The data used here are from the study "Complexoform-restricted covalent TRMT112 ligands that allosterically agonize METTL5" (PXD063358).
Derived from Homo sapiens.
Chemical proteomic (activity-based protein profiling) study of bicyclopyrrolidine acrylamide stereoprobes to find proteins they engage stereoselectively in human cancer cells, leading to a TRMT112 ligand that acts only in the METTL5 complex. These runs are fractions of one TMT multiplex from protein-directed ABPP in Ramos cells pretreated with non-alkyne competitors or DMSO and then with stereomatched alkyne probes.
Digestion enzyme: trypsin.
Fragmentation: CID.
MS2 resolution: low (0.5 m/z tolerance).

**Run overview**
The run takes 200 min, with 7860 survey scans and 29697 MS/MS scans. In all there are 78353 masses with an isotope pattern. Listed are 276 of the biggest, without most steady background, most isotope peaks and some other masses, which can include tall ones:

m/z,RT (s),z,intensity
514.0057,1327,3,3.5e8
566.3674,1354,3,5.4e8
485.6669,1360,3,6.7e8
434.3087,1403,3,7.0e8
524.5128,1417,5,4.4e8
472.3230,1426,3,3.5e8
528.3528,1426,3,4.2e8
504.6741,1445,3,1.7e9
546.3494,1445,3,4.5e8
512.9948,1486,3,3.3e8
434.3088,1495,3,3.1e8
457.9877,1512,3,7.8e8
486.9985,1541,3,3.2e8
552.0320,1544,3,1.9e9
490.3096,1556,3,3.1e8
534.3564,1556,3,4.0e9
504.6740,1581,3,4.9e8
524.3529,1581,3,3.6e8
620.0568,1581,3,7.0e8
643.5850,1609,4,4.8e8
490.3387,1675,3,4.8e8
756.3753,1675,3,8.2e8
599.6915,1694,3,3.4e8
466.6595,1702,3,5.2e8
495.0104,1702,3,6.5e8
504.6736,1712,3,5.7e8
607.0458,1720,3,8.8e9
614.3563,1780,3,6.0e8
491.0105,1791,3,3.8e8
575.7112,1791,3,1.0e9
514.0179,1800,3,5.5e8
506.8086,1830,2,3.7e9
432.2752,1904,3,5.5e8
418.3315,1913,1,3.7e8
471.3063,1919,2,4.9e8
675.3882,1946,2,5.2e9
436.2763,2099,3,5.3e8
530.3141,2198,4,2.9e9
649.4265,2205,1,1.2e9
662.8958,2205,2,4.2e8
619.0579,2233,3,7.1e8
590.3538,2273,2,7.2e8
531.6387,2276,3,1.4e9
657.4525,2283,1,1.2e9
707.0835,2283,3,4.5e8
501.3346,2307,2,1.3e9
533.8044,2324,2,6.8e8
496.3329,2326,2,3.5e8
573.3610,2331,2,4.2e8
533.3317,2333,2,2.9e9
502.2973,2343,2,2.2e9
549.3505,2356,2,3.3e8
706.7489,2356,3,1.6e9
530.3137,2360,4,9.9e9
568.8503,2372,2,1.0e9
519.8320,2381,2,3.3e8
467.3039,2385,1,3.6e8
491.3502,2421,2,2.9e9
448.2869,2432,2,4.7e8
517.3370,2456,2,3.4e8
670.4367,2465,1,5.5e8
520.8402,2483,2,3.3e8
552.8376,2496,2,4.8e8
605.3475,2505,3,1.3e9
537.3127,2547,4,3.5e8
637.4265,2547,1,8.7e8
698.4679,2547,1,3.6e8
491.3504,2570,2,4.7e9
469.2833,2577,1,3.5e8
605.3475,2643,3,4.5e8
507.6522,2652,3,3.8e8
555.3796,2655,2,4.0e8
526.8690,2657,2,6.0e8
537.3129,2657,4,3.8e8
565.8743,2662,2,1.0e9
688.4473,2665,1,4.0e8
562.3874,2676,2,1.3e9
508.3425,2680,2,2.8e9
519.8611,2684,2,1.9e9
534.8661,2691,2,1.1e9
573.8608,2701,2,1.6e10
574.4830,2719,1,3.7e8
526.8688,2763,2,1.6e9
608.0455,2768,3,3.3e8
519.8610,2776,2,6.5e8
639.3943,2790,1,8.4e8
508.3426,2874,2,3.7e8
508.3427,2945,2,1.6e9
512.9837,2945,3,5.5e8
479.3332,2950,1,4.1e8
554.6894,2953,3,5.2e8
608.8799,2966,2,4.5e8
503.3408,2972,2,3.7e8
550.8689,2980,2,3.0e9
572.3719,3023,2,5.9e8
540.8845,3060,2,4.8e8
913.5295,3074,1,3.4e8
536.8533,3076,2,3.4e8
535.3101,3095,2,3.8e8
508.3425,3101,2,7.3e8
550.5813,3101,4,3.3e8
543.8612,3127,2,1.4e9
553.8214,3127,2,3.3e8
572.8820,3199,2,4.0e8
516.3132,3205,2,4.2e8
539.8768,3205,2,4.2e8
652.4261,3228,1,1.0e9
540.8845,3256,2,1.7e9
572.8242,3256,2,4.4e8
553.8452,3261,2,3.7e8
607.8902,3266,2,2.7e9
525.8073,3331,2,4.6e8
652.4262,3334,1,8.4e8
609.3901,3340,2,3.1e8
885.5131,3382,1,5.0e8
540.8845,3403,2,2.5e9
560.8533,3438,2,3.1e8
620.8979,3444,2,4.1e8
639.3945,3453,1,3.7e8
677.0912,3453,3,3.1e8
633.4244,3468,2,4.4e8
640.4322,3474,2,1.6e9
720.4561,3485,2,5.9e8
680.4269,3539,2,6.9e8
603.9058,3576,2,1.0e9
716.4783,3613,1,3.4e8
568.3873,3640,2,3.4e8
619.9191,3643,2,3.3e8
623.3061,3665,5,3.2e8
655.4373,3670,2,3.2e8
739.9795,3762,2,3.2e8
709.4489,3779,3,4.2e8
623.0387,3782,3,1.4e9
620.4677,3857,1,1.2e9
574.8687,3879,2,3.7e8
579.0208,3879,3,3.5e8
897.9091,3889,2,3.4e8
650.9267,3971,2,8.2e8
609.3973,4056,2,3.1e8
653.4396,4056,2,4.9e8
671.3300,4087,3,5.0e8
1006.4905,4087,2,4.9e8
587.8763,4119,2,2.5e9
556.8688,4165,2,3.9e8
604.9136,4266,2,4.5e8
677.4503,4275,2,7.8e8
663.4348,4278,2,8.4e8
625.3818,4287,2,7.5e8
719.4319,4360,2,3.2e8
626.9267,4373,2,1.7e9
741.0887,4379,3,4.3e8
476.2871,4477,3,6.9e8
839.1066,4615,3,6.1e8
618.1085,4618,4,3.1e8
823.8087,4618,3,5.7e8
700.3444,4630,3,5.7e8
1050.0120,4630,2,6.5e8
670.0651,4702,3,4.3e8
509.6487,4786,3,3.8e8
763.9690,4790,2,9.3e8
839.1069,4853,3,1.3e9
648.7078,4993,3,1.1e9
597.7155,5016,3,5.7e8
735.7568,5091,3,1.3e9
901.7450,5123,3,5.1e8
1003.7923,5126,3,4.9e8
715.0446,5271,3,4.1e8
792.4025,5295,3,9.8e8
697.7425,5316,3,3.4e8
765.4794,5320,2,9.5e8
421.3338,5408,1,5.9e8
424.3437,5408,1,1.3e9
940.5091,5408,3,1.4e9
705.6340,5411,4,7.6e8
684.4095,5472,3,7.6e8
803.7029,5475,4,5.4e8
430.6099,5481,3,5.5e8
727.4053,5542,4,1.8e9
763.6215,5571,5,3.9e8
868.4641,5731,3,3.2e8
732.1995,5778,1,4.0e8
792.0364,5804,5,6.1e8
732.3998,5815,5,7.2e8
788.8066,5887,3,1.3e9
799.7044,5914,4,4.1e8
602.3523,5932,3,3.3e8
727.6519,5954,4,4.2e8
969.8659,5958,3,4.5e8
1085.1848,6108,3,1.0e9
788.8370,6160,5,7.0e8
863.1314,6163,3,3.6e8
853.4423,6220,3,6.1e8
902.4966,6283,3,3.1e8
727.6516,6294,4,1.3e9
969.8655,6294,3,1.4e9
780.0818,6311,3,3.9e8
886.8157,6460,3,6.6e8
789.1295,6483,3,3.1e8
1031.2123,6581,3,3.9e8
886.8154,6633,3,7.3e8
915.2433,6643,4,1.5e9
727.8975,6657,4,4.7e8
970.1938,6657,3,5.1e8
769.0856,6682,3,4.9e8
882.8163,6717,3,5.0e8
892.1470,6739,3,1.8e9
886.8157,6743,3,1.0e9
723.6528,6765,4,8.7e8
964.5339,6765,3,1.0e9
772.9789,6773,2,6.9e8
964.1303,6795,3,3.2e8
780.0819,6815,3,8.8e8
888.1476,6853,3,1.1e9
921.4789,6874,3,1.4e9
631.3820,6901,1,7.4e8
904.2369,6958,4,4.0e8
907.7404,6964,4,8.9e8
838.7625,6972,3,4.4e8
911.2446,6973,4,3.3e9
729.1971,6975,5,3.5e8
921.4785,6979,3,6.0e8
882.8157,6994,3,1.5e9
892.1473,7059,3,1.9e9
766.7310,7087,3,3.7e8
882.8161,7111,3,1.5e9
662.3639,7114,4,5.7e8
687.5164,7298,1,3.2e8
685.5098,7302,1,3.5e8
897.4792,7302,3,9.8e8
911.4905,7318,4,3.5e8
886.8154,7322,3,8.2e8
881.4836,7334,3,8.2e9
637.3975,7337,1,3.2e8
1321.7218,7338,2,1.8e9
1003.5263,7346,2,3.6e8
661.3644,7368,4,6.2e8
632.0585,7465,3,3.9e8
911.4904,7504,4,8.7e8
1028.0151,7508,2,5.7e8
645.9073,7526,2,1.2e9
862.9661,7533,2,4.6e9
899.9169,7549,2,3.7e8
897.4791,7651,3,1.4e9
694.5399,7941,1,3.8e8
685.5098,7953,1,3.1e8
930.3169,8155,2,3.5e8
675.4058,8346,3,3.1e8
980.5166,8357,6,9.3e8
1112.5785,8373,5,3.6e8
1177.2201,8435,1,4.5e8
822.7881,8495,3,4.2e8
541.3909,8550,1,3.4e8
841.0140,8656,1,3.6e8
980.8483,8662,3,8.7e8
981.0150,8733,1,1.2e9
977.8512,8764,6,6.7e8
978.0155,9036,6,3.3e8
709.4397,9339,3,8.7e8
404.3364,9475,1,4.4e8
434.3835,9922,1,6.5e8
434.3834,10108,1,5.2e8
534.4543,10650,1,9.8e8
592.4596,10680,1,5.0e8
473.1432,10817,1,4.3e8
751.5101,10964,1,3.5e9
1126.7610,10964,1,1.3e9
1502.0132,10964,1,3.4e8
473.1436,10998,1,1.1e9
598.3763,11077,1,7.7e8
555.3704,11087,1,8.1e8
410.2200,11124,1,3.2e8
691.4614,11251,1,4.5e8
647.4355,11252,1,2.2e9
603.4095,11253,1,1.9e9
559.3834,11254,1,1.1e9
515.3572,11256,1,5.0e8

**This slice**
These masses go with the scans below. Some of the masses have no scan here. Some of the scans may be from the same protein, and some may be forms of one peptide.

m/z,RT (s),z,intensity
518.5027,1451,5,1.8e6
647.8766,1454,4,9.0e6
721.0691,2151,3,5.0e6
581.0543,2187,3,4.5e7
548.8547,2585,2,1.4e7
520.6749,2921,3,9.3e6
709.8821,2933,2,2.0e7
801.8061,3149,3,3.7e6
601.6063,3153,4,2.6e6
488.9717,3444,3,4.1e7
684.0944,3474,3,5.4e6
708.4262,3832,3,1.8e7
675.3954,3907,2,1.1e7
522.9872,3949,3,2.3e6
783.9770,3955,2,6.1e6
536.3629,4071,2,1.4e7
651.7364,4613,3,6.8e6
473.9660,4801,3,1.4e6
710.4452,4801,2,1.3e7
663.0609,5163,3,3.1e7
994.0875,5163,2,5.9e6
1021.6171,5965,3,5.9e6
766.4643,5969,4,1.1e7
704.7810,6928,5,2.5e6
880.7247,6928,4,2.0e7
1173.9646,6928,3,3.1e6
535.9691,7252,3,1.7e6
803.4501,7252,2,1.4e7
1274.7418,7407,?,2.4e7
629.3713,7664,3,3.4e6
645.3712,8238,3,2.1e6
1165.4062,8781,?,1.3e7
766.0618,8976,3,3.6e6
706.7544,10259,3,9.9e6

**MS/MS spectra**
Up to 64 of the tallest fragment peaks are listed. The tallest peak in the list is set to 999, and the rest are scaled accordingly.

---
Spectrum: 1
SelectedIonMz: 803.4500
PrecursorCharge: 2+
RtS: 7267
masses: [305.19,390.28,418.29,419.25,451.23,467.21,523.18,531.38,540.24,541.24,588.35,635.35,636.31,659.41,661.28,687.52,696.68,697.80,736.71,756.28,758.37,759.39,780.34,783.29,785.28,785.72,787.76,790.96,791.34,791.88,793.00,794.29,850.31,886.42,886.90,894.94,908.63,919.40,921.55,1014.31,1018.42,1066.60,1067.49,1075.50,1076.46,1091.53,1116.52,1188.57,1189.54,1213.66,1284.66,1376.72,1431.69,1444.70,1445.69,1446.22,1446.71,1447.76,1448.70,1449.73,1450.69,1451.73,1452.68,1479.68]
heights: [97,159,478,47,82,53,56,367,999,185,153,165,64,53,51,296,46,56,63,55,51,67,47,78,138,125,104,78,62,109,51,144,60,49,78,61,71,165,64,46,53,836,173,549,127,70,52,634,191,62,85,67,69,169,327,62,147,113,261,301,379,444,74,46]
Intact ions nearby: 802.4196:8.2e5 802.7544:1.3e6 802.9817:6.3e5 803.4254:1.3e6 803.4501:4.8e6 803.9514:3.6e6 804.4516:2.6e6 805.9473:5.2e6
Ion assignments: 305.19: y2-NH3+ | 390.28: a1+ | 418.29: b1+ | 419.25: b1+ iso1 | 451.23: y7-H2O++ | 523.18: y4-NH3+ | 531.38: b2+ | 540.24: y4+ | 541.24: y4+ iso1 | 588.35: b3+ | 659.41: a4+ | 687.52: b4+ | 756.28: y6+ | 794.29: precursor-H2O++ | 919.40: y7+ | 1018.42: y8+ | 1066.60: b7+ | 1067.49: b7+ iso1 | 1075.50: y9+ | 1076.46: y9+ iso1 | 1188.57: y10+ | 1189.54: y10+ iso1 | 1213.66: b8+ | 1284.66: b9+ | 1431.69: b10+
Putative peptide: [TMTpro]-LIGVYTDFAFR
Probability: 99%

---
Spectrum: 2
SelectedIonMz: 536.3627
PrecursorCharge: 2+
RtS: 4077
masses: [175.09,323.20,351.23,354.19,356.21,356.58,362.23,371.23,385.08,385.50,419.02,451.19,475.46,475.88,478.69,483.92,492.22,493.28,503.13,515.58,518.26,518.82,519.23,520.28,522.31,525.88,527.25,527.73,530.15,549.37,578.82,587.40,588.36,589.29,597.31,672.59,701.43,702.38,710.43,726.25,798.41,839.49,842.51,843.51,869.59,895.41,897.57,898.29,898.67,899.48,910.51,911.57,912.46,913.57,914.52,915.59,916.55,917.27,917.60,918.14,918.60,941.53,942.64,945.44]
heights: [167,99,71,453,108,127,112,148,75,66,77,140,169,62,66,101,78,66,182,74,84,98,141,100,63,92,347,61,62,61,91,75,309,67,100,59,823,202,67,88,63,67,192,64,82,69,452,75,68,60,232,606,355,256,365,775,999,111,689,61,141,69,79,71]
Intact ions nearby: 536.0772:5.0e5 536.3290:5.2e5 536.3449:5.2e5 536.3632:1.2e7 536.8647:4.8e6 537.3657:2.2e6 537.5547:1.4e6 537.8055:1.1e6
Ion assignments: 175.09: y1+ | 354.19: y3-NH3+ | 356.21: y6++ | 362.23: b1+ | 371.23: y3+ | 527.25: precursor-H2O++ | 588.36: b3+ | 589.29: b3+ iso1 | 597.31: y5+ | 701.43: b4+ | 702.38: b4+ iso1 | 710.43: y6+ | 798.41: b5+ | 869.59: a6+ | 897.57: b6+
Putative peptide: [TMTpro]-GLILPVR
Probability: 99%

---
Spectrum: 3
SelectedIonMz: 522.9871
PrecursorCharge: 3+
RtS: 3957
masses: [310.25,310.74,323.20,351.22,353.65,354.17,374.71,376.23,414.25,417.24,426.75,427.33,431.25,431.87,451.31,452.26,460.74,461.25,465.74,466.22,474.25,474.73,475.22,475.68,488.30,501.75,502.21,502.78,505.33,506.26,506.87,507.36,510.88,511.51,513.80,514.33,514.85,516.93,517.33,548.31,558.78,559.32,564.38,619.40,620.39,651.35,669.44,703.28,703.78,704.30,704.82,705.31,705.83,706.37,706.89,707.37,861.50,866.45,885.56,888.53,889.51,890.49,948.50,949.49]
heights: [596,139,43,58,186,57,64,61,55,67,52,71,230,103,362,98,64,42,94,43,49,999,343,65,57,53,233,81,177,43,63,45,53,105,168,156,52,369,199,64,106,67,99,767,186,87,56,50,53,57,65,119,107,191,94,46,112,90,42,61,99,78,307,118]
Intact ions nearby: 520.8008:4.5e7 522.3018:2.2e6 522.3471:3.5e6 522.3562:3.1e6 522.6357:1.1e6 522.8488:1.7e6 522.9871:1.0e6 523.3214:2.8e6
Ion assignments: 310.25: y3++ | 374.71: b5++ | 376.23: b1+ | 431.25: b6++ | 451.31: y1+ | 452.26: y1+ iso1 | 465.74: b7-H2O++ | 474.73: b7++ | 505.33: b2-H2O+ or y2-NH3+ | 513.80: y8-H2O++ | 516.93: precursor-H2O+++ | 558.78: b9++ | 619.40: y3+ | 620.39: y3+ iso1 | 651.35: b4+ | 706.37: y4+ | 861.50: b6+ | 948.50: b7+ | 949.49: b7+ iso1
Putative peptide: [TMTpro]-AFAGPLSPAK[TMTpro]
Probability: 98%

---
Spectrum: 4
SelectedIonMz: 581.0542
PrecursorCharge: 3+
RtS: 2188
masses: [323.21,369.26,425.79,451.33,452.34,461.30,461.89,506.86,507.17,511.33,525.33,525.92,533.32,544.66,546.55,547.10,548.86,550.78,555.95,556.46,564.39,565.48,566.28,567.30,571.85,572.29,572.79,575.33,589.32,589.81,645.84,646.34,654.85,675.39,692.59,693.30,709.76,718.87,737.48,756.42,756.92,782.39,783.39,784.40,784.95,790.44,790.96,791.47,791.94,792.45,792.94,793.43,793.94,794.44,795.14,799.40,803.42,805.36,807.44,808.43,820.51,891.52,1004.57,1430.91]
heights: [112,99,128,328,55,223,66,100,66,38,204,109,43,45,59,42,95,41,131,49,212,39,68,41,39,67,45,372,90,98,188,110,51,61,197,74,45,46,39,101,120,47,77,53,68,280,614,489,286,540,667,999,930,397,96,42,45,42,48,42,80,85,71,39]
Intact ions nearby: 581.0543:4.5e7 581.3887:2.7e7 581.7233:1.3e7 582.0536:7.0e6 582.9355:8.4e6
Ion assignments: 369.26: b1++ | 425.79: b2++ | 451.33: y1+ | 452.34: y1+ iso1 | 461.30: b3++ | 525.33: b4++ | 564.39: y2+ | 565.48: y2+ iso1 | 575.33: precursor-H2O+++ | 589.81: b5++ | 645.84: b6++ | 675.39: y3-NH3+ | 692.59: y3+ | 737.48: b1+ | 820.51: y4+ | 891.52: y5+ | 1004.57: y6+
Putative peptide: [TMTpro]-K[TMTpro]LAQQIK[TMTpro]
Probability: 99%

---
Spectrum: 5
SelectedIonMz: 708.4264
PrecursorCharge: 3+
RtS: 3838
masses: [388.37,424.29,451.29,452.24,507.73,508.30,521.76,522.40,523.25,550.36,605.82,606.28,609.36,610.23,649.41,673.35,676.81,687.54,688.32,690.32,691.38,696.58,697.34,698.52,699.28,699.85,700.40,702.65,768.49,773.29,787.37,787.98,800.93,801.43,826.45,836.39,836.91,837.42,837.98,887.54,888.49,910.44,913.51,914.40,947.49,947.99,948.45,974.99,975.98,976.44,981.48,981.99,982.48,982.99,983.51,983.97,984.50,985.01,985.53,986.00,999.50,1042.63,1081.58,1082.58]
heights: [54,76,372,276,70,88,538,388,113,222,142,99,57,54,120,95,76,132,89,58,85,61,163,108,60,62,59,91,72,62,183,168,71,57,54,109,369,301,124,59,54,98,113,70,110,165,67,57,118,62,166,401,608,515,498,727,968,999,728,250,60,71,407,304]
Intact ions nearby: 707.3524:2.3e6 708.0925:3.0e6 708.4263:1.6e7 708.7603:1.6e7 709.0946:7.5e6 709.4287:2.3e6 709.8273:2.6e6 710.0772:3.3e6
Ion assignments: 424.29: a1+ | 451.29: y1+ | 521.76: b4++ | 550.36: y2+ | 605.82: b6++ | 649.41: b7++ | 697.34: y3+ | 702.65: precursor-H2O+++ | 787.37: b9++ | 800.93: y9++ | 826.45: y4+ | 836.39: y10++ | 837.42: b10++ | 913.51: y5+ | 914.40: y5+ iso1 | 984.50: y6+ | 1042.63: b4+ | 1081.58: y7+ | 1082.58: y7+ iso1
Putative peptide: [TMTpro]-FASK[TMTpro]PASEFVK[TMTpro]
Probability: 99%

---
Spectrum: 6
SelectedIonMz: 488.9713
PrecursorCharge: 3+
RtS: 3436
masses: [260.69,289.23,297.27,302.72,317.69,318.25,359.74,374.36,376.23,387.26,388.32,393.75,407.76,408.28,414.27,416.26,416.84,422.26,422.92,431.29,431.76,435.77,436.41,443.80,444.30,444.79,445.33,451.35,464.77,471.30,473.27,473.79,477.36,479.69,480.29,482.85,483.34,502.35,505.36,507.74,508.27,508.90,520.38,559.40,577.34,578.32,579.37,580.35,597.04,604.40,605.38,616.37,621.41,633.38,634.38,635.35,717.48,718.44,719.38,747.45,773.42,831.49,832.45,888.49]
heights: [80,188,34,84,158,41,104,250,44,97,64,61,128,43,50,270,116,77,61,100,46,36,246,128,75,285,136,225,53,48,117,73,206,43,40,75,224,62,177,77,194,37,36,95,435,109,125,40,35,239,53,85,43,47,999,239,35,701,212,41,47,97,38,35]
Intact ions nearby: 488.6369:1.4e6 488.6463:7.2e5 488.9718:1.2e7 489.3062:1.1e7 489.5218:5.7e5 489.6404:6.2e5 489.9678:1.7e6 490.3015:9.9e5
Ion assignments: 359.74: y4++ | 374.36: b4++ | 451.35: y1+ | 473.27: y6++ | 502.35: b2-H2O+ | 508.27: y2+ | 520.38: b2+ | 718.44: y4+ | 719.38: y4+ iso1 | 747.45: b4+
Putative peptide: [TMTpro]-TNVQLPGK[TMTpro]
Probability: 60%
Alternative assignments: anything else [40%]

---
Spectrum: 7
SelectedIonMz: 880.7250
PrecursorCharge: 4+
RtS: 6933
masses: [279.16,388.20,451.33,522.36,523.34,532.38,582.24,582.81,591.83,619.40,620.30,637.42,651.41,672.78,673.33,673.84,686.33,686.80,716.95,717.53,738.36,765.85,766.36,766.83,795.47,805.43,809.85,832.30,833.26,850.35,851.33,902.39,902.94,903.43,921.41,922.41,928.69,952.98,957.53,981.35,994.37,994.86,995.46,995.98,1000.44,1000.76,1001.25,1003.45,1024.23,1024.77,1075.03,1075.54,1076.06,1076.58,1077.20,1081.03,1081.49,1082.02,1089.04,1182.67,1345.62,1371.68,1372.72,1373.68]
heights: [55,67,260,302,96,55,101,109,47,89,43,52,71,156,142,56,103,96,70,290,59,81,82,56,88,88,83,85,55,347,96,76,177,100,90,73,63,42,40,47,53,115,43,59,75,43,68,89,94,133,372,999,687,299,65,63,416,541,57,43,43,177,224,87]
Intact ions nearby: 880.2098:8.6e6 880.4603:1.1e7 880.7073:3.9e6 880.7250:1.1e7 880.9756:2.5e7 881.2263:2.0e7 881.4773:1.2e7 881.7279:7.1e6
Ion assignments: 451.33: y1+ | 522.36: y2+ | 523.34: y2+ iso1 | 651.41: y3+ | 686.33: y11++ | 738.36: y4+ | 765.85: b10++ | 795.47: y5+ | 850.35: b12-H2O++ | 902.94: y12++ | 981.35: b6+ | 1075.54: b13++ | 1371.68: y11+
Putative peptide: [TMTpro]-SPYTLDSLYWSVK[TMTpro]PASSSFGSEAK[TMTpro]
Probability: 90%

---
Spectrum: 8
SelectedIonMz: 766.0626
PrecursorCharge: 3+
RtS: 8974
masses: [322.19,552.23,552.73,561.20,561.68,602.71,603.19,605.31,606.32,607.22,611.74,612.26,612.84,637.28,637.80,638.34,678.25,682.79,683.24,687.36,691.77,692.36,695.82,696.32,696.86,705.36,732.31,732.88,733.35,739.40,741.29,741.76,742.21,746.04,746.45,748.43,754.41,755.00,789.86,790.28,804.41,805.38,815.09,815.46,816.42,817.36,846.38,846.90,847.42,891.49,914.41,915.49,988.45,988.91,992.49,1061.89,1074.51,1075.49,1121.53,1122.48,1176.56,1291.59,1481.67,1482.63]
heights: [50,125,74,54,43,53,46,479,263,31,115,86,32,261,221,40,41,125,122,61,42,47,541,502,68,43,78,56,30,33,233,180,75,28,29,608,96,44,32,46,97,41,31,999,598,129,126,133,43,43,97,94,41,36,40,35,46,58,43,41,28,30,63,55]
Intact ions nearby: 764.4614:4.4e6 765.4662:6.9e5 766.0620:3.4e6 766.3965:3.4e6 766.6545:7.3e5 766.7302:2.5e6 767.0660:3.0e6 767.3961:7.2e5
Ion assignments: 322.19: y2+ | 605.31: y4+ | 611.74: b8++ | 682.79: b9-H2O++ | 687.36: b3-H2O+ | 691.77: b9++ | 705.36: b3+ | 732.31: b10-H2O++ | 741.29: b10++ | 789.86: b11++ | 804.41: b4+ | 805.38: b4+ iso1 | 815.46: y6+ | 816.42: y6+ iso1 | 846.90: b12++ | 891.49: b5+ | 914.41: y7+ | 992.49: b6+ | 1074.51: y8+ | 1121.53: b7+ | 1481.67: b10+ | 1482.63: b10+ iso1
Putative peptide: [TMTpro]-VWDVSTETC[Carbamidomethyl]VPLPWFR
Probability: 99%

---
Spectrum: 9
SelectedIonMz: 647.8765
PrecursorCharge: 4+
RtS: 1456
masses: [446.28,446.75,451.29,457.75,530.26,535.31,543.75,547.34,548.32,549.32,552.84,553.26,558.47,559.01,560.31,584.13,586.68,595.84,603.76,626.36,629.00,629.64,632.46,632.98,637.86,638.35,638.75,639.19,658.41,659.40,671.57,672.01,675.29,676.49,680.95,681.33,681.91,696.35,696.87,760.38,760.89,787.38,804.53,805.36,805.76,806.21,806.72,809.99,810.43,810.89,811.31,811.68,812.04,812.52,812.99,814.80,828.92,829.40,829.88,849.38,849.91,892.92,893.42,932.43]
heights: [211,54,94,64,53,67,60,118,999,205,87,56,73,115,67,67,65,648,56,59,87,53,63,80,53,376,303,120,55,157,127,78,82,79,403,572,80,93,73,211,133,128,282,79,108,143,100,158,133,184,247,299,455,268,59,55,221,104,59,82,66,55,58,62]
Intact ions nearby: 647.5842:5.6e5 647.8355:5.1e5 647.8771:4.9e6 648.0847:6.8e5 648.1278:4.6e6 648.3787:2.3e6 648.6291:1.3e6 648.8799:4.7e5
Ion assignments: 446.28: b3++ | 451.29: y1+ | 548.32: y2+ | 549.32: y2+ iso1 | 595.84: b11+++ | 638.35: b12+++ | 659.40: y3-NH3+ | 681.33: b13+++ | 696.35: b8++ | 760.38: b9++ | 804.53: y4+ | 805.36: y4+ iso1 | 828.92: b10++ | 849.38: y12++ | 932.43: y5+
Putative peptide: [TMTpro]-GPK[TMTpro]PAFGQQHQQQPK[TMTpro]
Probability: 99%

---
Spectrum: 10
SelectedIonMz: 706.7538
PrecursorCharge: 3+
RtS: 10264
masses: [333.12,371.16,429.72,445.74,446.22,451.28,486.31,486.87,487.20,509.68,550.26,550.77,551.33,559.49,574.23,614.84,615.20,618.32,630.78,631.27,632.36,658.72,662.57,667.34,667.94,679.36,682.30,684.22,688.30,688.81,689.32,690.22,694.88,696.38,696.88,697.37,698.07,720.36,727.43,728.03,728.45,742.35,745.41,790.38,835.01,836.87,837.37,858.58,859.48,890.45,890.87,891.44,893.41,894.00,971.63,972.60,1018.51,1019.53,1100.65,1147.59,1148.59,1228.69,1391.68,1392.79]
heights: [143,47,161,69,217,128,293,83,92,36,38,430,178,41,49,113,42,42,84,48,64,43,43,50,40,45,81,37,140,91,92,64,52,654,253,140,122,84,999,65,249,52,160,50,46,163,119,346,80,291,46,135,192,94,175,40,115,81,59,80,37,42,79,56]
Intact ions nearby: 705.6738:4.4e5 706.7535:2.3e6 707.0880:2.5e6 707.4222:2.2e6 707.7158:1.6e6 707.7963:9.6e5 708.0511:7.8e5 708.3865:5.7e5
Ion assignments: 333.12: y3+ | 429.72: b5++ | 445.74: y8++ | 446.22: y4+ | 486.31: b6++ | 509.68: y9++ | 550.77: b7++ | 574.23: y10++ | 614.84: b8++ | 630.78: y11++ | 632.36: b3+ | 696.38: b9++ | 727.43: y7+ | 745.41: b4+ | 836.87: b12++ | 890.45: y8+ | 893.41: b13++ | 971.63: b6+ | 1018.51: y9+ | 1019.53: y9+ iso1 | 1100.65: b7+ | 1147.59: y10+ | 1148.59: y10+ iso1 | 1228.69: b8+ | 1391.68: b9+ | 1392.79: b9+ iso1
Putative peptide: [TMTpro]-VLDILLEQYPALITGR
Probability: 99%

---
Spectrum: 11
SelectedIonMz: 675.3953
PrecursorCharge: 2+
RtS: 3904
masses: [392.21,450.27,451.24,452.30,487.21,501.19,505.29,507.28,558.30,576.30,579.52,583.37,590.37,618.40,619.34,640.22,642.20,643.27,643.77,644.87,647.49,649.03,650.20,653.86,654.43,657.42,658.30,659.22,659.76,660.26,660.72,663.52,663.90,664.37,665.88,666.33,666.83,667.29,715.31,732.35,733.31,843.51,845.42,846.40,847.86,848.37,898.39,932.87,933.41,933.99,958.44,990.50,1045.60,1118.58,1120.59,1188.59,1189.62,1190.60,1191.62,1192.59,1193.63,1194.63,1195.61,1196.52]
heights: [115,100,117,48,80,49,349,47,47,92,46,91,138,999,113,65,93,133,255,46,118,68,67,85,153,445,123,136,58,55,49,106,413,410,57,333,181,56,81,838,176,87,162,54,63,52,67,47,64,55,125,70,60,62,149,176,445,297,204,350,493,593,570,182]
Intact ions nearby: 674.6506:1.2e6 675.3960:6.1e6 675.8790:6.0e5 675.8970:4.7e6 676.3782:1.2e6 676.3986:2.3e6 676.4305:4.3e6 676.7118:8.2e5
Ion assignments: 392.21: b1+ | 487.21: b2-H2O+ | 505.29: b2+ | 507.28: y4+ | 590.37: a3+ | 618.40: b3+ | 619.34: b3+ iso1 | 666.33: precursor-H2O++ | 715.31: b4+ or y6-NH3+ | 732.35: y6+ | 733.31: y6+ iso1 | 843.51: b5+ | 845.42: y7+ | 846.40: y7+ iso1 | 958.44: y8+ | 990.50: b6+ | 1118.58: b7+
Putative peptide: [TMTpro]-SLIPQFQGR
Probability: 99%

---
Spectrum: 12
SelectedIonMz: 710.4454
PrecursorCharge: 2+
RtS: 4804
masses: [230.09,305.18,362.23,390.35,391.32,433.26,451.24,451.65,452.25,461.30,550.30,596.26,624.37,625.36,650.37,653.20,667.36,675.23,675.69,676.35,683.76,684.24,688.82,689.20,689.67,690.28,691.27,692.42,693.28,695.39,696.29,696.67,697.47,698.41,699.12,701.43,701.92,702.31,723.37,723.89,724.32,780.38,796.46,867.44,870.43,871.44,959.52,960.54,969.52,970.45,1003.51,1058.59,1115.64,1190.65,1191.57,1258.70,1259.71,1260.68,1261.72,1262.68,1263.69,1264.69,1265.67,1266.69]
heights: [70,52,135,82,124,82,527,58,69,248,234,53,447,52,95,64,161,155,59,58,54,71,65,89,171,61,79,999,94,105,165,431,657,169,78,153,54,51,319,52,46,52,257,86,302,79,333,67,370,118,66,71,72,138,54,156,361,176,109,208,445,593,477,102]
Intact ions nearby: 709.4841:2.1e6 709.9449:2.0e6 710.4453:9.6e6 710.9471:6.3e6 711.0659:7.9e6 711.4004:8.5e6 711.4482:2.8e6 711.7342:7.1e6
Ion assignments: 362.23: b1+ | 433.26: a2+ or y1-H2O+ | 451.24: y1+ | 461.30: b2+ | 550.30: y2+ | 596.26: a3+ | 624.37: b3+ | 625.36: b3+ iso1 | 695.39: a4+ | 697.47: y3+ | 698.41: y3+ iso1 | 701.43: precursor-H2O++ | 723.37: b4+ | 796.46: y4+ | 870.43: b5+ | 871.44: b5+ iso1 | 959.52: y5+ | 960.54: y5+ iso1 | 969.52: b6+ | 970.45: b6+ iso1 | 1058.59: y6+
Putative peptide: [TMTpro]-GVYVFVK[TMTpro]
Probability: 99%

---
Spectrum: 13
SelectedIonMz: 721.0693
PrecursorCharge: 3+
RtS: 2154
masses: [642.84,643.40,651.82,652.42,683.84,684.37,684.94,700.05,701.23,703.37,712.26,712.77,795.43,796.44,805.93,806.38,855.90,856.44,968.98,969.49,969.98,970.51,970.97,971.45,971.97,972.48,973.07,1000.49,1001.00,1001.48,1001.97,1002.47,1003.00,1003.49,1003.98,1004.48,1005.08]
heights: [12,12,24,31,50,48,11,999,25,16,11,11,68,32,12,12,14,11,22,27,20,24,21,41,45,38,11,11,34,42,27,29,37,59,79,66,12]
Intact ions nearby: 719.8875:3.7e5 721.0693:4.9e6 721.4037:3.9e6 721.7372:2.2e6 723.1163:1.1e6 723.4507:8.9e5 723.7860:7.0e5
Ion assignments: 795.43: y4+ | 796.44: y4+ iso1
Putative peptide: [TMTpro]-M[Oxidation]VYYGK[TMTpro]PSC[Carbamidomethyl]K[TMTpro]
Probability: 90%

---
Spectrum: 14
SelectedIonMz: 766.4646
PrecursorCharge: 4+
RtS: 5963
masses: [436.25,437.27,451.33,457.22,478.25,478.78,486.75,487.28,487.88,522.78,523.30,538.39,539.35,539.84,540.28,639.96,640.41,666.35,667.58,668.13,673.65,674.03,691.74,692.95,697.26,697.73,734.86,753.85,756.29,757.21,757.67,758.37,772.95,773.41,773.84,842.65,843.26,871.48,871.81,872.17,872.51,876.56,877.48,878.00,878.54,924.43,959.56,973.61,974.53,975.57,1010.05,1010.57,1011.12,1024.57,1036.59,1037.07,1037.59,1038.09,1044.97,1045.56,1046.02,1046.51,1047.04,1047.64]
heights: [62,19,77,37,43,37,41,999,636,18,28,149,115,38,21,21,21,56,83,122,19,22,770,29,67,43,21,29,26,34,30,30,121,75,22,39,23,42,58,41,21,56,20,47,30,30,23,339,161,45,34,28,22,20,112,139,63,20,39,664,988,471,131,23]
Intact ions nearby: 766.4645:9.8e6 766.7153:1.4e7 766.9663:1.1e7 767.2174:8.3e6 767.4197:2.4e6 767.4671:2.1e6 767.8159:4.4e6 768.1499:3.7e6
Ion assignments: 451.33: y1+ | 487.28: y6++ | 538.39: y2+ | 666.35: y3+ | 772.95: b8++ | 876.56: y5+ | 877.48: y5+ iso1 | 959.56: b11++ | 973.61: y6+ | 974.53: y6+ iso1 | 1036.59: b13-H2O++ | 1046.02: b13++
Putative peptide: [TMTpro]-QLVK[TMTpro]PEQLPIYTAPPLQSK[TMTpro]
Probability: 99%

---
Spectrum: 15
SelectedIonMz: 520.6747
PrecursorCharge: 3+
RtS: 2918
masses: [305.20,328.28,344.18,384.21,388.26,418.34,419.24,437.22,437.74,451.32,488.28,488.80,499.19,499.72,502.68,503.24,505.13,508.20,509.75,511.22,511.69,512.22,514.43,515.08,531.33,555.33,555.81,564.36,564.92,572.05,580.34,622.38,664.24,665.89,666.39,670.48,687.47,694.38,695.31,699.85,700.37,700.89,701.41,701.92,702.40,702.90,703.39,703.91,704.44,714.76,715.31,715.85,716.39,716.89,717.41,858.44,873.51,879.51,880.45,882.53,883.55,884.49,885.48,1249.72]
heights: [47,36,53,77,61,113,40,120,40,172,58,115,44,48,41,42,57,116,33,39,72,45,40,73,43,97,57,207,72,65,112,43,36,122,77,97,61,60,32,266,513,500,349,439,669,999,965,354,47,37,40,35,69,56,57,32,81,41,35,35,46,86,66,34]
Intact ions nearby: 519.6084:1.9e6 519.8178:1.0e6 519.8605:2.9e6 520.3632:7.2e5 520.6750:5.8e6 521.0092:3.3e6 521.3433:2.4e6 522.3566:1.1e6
Ion assignments: 418.34: b1+ | 419.24: b1+ iso1 | 437.22: y5++ | 451.32: y1+ | 531.33: b2+ | 555.33: b7++ | 572.05: y7++ | 580.34: y2+ | 670.48: b3-NH3+ | 687.47: b3+ | 873.51: y5+
Putative peptide: [TMTpro]-ILRPPVEK[TMTpro]
Probability: 90%

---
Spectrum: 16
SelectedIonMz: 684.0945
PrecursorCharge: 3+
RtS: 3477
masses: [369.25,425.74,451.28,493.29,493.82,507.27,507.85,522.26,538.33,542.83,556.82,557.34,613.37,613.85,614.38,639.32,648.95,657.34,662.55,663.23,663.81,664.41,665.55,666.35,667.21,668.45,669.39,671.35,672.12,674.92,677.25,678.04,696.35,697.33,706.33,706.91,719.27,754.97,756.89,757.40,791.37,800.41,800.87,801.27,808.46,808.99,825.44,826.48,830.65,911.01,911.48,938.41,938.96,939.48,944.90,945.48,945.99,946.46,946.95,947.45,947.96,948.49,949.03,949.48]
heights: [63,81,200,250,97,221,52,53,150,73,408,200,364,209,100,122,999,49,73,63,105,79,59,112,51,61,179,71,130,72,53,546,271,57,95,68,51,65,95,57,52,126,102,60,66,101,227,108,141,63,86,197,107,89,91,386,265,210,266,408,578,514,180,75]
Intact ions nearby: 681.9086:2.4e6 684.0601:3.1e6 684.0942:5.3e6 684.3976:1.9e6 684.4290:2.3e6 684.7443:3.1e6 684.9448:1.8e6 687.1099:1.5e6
Ion assignments: 369.25: b1++ | 425.74: b2++ | 451.28: y1+ | 507.27: b3++ | 538.33: y2+ | 556.82: b4++ | 613.37: b5++ | 639.32: y3+ | 657.34: y9++ | 696.35: y4+ | 697.33: y4+ iso1 | 706.33: b7++ | 756.89: b8++ | 800.41: b9++ | 825.44: y5+ | 826.48: y5+ iso1
Putative peptide: [TMTpro]-K[TMTpro]IYVIEGTSK[TMTpro]
Probability: 99%

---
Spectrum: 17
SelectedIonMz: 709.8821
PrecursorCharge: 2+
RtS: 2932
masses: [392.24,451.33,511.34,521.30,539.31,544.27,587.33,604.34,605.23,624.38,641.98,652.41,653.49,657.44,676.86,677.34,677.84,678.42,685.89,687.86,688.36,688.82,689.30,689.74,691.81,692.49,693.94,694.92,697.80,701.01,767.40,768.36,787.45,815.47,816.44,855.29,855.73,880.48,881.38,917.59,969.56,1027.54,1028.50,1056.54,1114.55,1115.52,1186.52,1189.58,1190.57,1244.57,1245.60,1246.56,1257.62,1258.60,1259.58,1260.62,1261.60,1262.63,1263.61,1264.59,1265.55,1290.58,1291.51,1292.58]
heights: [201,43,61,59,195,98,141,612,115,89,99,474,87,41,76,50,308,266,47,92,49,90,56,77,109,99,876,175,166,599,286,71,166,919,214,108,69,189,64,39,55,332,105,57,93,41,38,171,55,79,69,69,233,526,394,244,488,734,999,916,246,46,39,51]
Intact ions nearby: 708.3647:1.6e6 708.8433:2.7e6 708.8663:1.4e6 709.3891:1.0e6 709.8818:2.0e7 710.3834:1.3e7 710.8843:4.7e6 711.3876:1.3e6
Ion assignments: 392.24: b1+ | 511.34: a2+ | 521.30: b2-H2O+ | 539.31: b2+ | 587.33: y6-NH3+ | 604.34: y6+ | 605.23: y6+ iso1 | 624.38: a3+ | 652.41: b3+ | 653.49: b3+ iso1 | 701.01: precursor-H2O++ | 767.40: y7+ | 768.36: y7+ iso1 | 787.45: a4+ | 815.47: b4+ | 816.44: b4+ iso1 | 880.48: y8+ | 881.38: y8+ iso1 | 969.56: b6+ | 1027.54: y9+ | 1028.50: y9+ iso1 | 1056.54: b7+ | 1244.57: b9+ | 1245.60: b9+ iso1
Putative peptide: [TMTpro]-SFLYPGSSTR
Probability: 99%

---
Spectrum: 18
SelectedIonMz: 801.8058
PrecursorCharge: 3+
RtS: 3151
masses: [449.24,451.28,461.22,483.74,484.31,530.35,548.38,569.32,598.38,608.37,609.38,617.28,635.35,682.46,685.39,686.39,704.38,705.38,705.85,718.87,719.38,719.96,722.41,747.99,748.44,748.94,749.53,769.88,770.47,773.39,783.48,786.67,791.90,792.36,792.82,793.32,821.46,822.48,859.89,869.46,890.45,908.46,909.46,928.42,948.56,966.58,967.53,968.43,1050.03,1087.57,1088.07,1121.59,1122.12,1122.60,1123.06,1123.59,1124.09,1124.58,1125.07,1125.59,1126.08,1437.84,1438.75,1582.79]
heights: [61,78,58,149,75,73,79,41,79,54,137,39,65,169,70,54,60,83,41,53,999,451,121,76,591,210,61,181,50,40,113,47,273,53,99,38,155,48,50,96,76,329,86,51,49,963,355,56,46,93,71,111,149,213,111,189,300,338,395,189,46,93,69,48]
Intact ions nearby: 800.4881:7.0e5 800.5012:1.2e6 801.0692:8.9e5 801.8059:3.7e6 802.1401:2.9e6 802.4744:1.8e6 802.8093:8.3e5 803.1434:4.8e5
Ion assignments: 449.24: b2+ | 451.28: y1+ | 483.74: y6++ | 530.35: b3-H2O+ | 548.38: b3+ | 598.38: y2+ | 617.28: b4-H2O+ | 635.35: b4+ | 685.39: y3+ | 704.38: b5-H2O+ | 719.38: b9++ | 722.41: b5+ | 748.44: y8++ | 791.90: y9++ | 821.46: b6+ | 822.48: b6+ iso1 | 869.46: y5+ | 890.45: b7-H2O+ | 908.46: b7+ | 909.46: b7+ iso1 | 928.42: y12++ | 948.56: y6-H2O+ | 966.58: y6+ | 967.53: y6+ iso1 | 1437.84: b9+ | 1438.75: b9+ iso1 | 1582.79: y9+
Putative peptide: [TMTpro]-GSVSSVSPK[TMTpro]PPSSFK[TMTpro]
Probability: 99%

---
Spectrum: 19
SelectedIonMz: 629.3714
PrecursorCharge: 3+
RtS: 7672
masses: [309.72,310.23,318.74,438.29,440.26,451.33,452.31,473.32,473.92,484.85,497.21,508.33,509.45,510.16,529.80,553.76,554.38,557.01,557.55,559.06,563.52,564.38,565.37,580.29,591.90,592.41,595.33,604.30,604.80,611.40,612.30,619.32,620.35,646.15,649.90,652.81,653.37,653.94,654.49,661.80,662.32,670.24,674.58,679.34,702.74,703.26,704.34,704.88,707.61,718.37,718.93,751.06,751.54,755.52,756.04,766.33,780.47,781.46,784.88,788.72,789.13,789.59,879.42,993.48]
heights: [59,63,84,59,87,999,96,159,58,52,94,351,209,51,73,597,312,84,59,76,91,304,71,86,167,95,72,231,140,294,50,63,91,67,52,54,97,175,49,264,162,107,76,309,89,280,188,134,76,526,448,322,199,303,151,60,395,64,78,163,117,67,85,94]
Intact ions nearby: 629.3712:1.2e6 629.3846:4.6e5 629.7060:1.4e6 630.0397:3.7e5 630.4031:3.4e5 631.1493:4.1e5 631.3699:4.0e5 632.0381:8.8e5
Ion assignments: 451.33: y1+ | 452.31: y1+ iso1 | 497.21: b5++ | 553.76: b6++ | 564.38: y2+ | 565.37: y2+ iso1 | 595.33: b7-H2O++ | 604.30: b7++ | 619.32: b2+ | 652.81: b8-H2O++ | 661.80: b8++ | 679.34: y3+ | 718.37: b9++ | 766.33: b3+ | 780.47: y4+ | 781.46: y4+ iso1 | 879.42: b4+ | 993.48: b5+
Putative peptide: [TMTpro]-QWFINITDIK[TMTpro]
Probability: 99%

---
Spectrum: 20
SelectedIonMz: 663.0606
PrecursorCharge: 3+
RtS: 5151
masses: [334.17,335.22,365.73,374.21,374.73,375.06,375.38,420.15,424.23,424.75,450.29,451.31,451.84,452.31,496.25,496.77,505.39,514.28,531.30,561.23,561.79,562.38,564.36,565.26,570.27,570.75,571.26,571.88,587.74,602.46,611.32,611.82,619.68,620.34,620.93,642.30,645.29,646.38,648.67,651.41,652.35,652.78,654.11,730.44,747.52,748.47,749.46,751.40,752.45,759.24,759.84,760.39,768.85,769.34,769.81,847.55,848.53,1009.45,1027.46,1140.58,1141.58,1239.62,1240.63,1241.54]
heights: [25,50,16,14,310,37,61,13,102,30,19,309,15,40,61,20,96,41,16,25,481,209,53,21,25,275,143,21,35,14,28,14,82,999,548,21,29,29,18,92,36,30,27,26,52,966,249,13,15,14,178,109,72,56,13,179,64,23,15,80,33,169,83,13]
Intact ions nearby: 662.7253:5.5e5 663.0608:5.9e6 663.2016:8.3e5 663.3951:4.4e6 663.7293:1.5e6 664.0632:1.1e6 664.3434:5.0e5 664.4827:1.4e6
Ion assignments: 374.73: y4++ | 424.23: y5++ | 451.31: y1+ | 505.39: b7-H2O++ | 514.28: b7++ | 561.79: b8-H2O++ | 564.36: y2+ | 565.26: y2+ iso1 | 570.75: b8++ | 611.32: b9-H2O++ | 620.34: b9++ | 651.41: y3+ | 652.35: y3+ iso1 | 654.11: y10++ | 730.44: y4-H2O+ | 748.47: y4+ | 749.46: y4+ iso1 | 752.45: b4+ | 759.84: b12-H2O++ | 768.85: b12++ | 847.55: y5+ | 848.53: y5+ iso1 | 1140.58: b8+ | 1141.58: b8+ iso1 | 1239.62: b9+ | 1240.63: b9+ iso1
Putative peptide: [TMTpro]-VYNASSTIVPSLK[TMTpro]
Probability: 99%

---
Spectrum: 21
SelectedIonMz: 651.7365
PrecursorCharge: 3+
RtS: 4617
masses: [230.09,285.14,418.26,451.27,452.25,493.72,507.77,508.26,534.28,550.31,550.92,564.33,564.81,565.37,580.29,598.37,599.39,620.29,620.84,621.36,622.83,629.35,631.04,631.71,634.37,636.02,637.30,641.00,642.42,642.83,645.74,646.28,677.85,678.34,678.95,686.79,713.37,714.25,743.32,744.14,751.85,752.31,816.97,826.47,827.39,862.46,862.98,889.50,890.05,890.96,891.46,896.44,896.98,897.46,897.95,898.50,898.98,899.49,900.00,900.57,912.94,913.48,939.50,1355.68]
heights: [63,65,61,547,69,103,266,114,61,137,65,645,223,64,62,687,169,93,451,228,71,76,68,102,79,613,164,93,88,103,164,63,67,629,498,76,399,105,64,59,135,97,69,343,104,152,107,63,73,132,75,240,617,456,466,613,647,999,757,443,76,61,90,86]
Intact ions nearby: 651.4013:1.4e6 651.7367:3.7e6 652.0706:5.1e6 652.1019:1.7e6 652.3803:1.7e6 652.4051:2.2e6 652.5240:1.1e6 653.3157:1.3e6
Ion assignments: 451.27: y1+ | 452.25: y1+ iso1 | 507.77: b3++ | 564.33: b4++ | 580.29: y2-H2O+ | 598.37: y2+ | 599.39: y2+ iso1 | 620.84: b5++ | 645.74: precursor-H2O+++ | 678.34: b6++ | 713.37: y3+ | 714.25: y3+ iso1 | 751.85: b7++ | 826.47: y4+ | 827.39: y4+ iso1 | 939.50: y5+ | 1355.68: b6+
Putative peptide: [TMTpro]-K[TMTpro]NYLIDFK[TMTpro]
Probability: 99%

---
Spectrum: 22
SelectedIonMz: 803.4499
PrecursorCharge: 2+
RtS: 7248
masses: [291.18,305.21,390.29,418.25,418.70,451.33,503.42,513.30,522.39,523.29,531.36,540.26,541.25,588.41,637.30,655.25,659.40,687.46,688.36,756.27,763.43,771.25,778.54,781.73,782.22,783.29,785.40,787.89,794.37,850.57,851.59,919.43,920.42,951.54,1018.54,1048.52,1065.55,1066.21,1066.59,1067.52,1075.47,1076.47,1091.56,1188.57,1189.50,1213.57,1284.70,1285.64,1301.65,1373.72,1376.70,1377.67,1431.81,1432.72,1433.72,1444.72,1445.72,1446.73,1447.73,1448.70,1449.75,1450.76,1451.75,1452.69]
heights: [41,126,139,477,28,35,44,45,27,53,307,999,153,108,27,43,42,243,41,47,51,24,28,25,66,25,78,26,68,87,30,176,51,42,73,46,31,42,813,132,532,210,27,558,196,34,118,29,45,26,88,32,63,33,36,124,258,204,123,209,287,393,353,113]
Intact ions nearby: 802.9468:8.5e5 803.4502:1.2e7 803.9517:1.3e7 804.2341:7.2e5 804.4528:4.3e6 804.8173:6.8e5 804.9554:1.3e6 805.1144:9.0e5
The same precursor as scan 1 and at about the same time. Recurring here: that scan's b9+, b10+, y4+, y6+, y7+, y8+, y9+ and y10+.
Ion assignments: 305.21: y2-NH3+ | 390.29: a1+ | 418.25: b1+ | 503.42: a2+ | 513.30: b2-H2O+ | 523.29: y4-NH3+ | 531.36: b2+ | 540.26: y4+ | 541.25: y4+ iso1 | 588.41: b3+ | 637.30: y5-H2O+ | 655.25: y5+ | 659.40: a4+ | 687.46: b4+ | 688.36: b4+ iso1 | 756.27: y6+ | 850.57: b5+ | 851.59: b5+ iso1 | 919.43: y7+ | 920.42: y7+ iso1 | 951.54: b6+ | 1018.54: y8+ | 1048.52: b7-H2O+ | 1066.59: b7+ | 1067.52: b7+ iso1 | 1075.47: y9+ | 1076.47: y9+ iso1 | 1188.57: y10+ | 1189.50: y10+ iso1 | 1213.57: b8+ | 1284.70: b9+ | 1285.64: b9+ iso1 | 1431.81: b10+ | 1432.72: b10+ iso1
Putative peptide: [TMTpro]-LIGVYTDFAFR
Probability: 99%

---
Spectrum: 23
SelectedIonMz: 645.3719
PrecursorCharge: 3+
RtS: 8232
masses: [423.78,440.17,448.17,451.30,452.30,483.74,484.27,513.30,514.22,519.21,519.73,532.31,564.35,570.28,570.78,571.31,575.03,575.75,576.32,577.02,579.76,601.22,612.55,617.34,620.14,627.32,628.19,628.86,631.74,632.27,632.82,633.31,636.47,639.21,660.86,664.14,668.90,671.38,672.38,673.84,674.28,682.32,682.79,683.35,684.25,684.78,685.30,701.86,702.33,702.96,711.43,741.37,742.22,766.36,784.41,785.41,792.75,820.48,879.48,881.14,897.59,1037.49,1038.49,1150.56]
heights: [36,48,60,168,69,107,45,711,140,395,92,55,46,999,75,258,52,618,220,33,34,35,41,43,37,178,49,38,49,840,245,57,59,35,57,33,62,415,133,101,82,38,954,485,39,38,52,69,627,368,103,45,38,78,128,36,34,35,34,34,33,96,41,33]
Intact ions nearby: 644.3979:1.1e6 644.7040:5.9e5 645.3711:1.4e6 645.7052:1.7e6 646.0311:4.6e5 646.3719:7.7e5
Ion assignments: 483.74: b6++ | 513.30: y4+ | 514.22: y4+ iso1 | 519.21: b7++ | 570.28: y5+ | 575.75: b8++ | 632.27: b9++ | 671.38: y6+ | 672.38: y6+ iso1 | 673.84: b10-H2O++ | 682.79: b10++ | 702.33: b11-H2O++ | 711.43: b11++ | 784.41: y7+ | 785.41: y7+ iso1 | 879.48: y8-H2O+ | 897.59: y8+ | 1037.49: b7+ | 1038.49: b7+ iso1 | 1150.56: b8+
Putative peptide: [TMTpro]-LQSDFAALLTGPLQR
Probability: 90%

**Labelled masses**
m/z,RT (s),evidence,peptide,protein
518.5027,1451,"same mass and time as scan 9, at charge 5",[TMTpro]-GPK[TMTpro]PAFGQQHQQQPK[TMTpro],YLPM1
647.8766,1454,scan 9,[TMTpro]-GPK[TMTpro]PAFGQQHQQQPK[TMTpro],YLPM1
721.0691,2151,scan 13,[TMTpro]-M[Oxidation]VYYGK[TMTpro]PSC[Carbamidomethyl]K[TMTpro],NOL9
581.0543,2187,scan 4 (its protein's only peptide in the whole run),[TMTpro]-K[TMTpro]LAQQIK[TMTpro],MTHFD2 (rests on one peptide)
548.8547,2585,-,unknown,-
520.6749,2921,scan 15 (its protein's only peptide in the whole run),[TMTpro]-ILRPPVEK[TMTpro],TUT7 (rests on one peptide)
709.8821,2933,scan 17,[TMTpro]-SFLYPGSSTR,DTL
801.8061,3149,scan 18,[TMTpro]-GSVSSVSPK[TMTpro]PPSSFK[TMTpro],DTL
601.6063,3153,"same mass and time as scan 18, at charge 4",[TMTpro]-GSVSSVSPK[TMTpro]PPSSFK[TMTpro],DTL
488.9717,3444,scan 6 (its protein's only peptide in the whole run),[TMTpro]-TNVQLPGK[TMTpro] (uncertain),"RDH12, if the peptide is right (rests on one peptide)"
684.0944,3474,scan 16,[TMTpro]-K[TMTpro]IYVIEGTSK[TMTpro],ITGAL
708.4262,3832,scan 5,[TMTpro]-FASK[TMTpro]PASEFVK[TMTpro],ITGAL
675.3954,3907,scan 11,[TMTpro]-SLIPQFQGR,ITGAL
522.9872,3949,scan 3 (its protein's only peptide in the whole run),[TMTpro]-AFAGPLSPAK[TMTpro],ANKLE2 (rests on one peptide)
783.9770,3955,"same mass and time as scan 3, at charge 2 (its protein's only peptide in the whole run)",[TMTpro]-AFAGPLSPAK[TMTpro],ANKLE2 (rests on one peptide)
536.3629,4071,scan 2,[TMTpro]-GLILPVR,TEX10
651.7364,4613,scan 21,[TMTpro]-K[TMTpro]NYLIDFK[TMTpro],TEX10
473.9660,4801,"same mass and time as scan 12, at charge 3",[TMTpro]-GVYVFVK[TMTpro],APOOL
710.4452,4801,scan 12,[TMTpro]-GVYVFVK[TMTpro],APOOL
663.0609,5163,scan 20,[TMTpro]-VYNASSTIVPSLK[TMTpro],AAAS
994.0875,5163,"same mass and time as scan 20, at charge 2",[TMTpro]-VYNASSTIVPSLK[TMTpro],AAAS
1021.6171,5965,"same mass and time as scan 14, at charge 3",[TMTpro]-QLVK[TMTpro]PEQLPIYTAPPLQSK[TMTpro],APOOL
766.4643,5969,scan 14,[TMTpro]-QLVK[TMTpro]PEQLPIYTAPPLQSK[TMTpro],APOOL
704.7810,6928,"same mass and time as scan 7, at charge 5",[TMTpro]-SPYTLDSLYWSVK[TMTpro]PASSSFGSEAK[TMTpro],LAS1L
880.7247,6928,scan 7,[TMTpro]-SPYTLDSLYWSVK[TMTpro]PASSSFGSEAK[TMTpro],LAS1L
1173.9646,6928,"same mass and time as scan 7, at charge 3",[TMTpro]-SPYTLDSLYWSVK[TMTpro]PASSSFGSEAK[TMTpro],LAS1L
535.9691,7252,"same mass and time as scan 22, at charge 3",[TMTpro]-LIGVYTDFAFR,NOL9
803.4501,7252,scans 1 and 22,[TMTpro]-LIGVYTDFAFR,NOL9
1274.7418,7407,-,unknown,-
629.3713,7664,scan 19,[TMTpro]-QWFINITDIK[TMTpro],IARS2
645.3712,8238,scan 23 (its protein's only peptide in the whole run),[TMTpro]-LQSDFAALLTGPLQR,CENPO (rests on one peptide)
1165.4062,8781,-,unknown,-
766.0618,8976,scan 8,[TMTpro]-VWDVSTETC[Carbamidomethyl]VPLPWFR,AAAS
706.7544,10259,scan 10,[TMTpro]-VLDILLEQYPALITGR,TEX10

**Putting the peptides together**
- Scans 1, 13 and 22: 2 peptides of Polynucleotide 5'-hydroxyl-kinase NOL9 (NOL9, Q5SY16). These scans cover residues 371-380 and 496-506 of its 702 residues.
- Scans 2, 10 and 21: 3 peptides of Testis-expressed protein 10 (TEX10, Q9NXF1). These scans cover residues 163-178, 385-392 and 514-520 of its 929 residues.
- Scans 5, 11 and 16: 3 peptides of Integrin alpha-L (ITGAL, P20701). These scans cover residues 302-312, 330-339 and 658-666 of its 1170 residues.
- Scans 8 and 20: 2 peptides of Aladin (AAAS, Q9NRG9). These scans cover residues 177-189 and 271-286 of its 546 residues.
- Scans 12 and 14: 2 peptides of MICOS complex subunit MIC27 (APOOL, Q6UXV4). These scans cover residues 34-52 and 81-87 of its 268 residues.
- Scans 17 and 18: 2 peptides of Denticleless protein homolog (DTL, Q9NZJ0). These scans cover residues 261-270 and 484-498 of its 730 residues.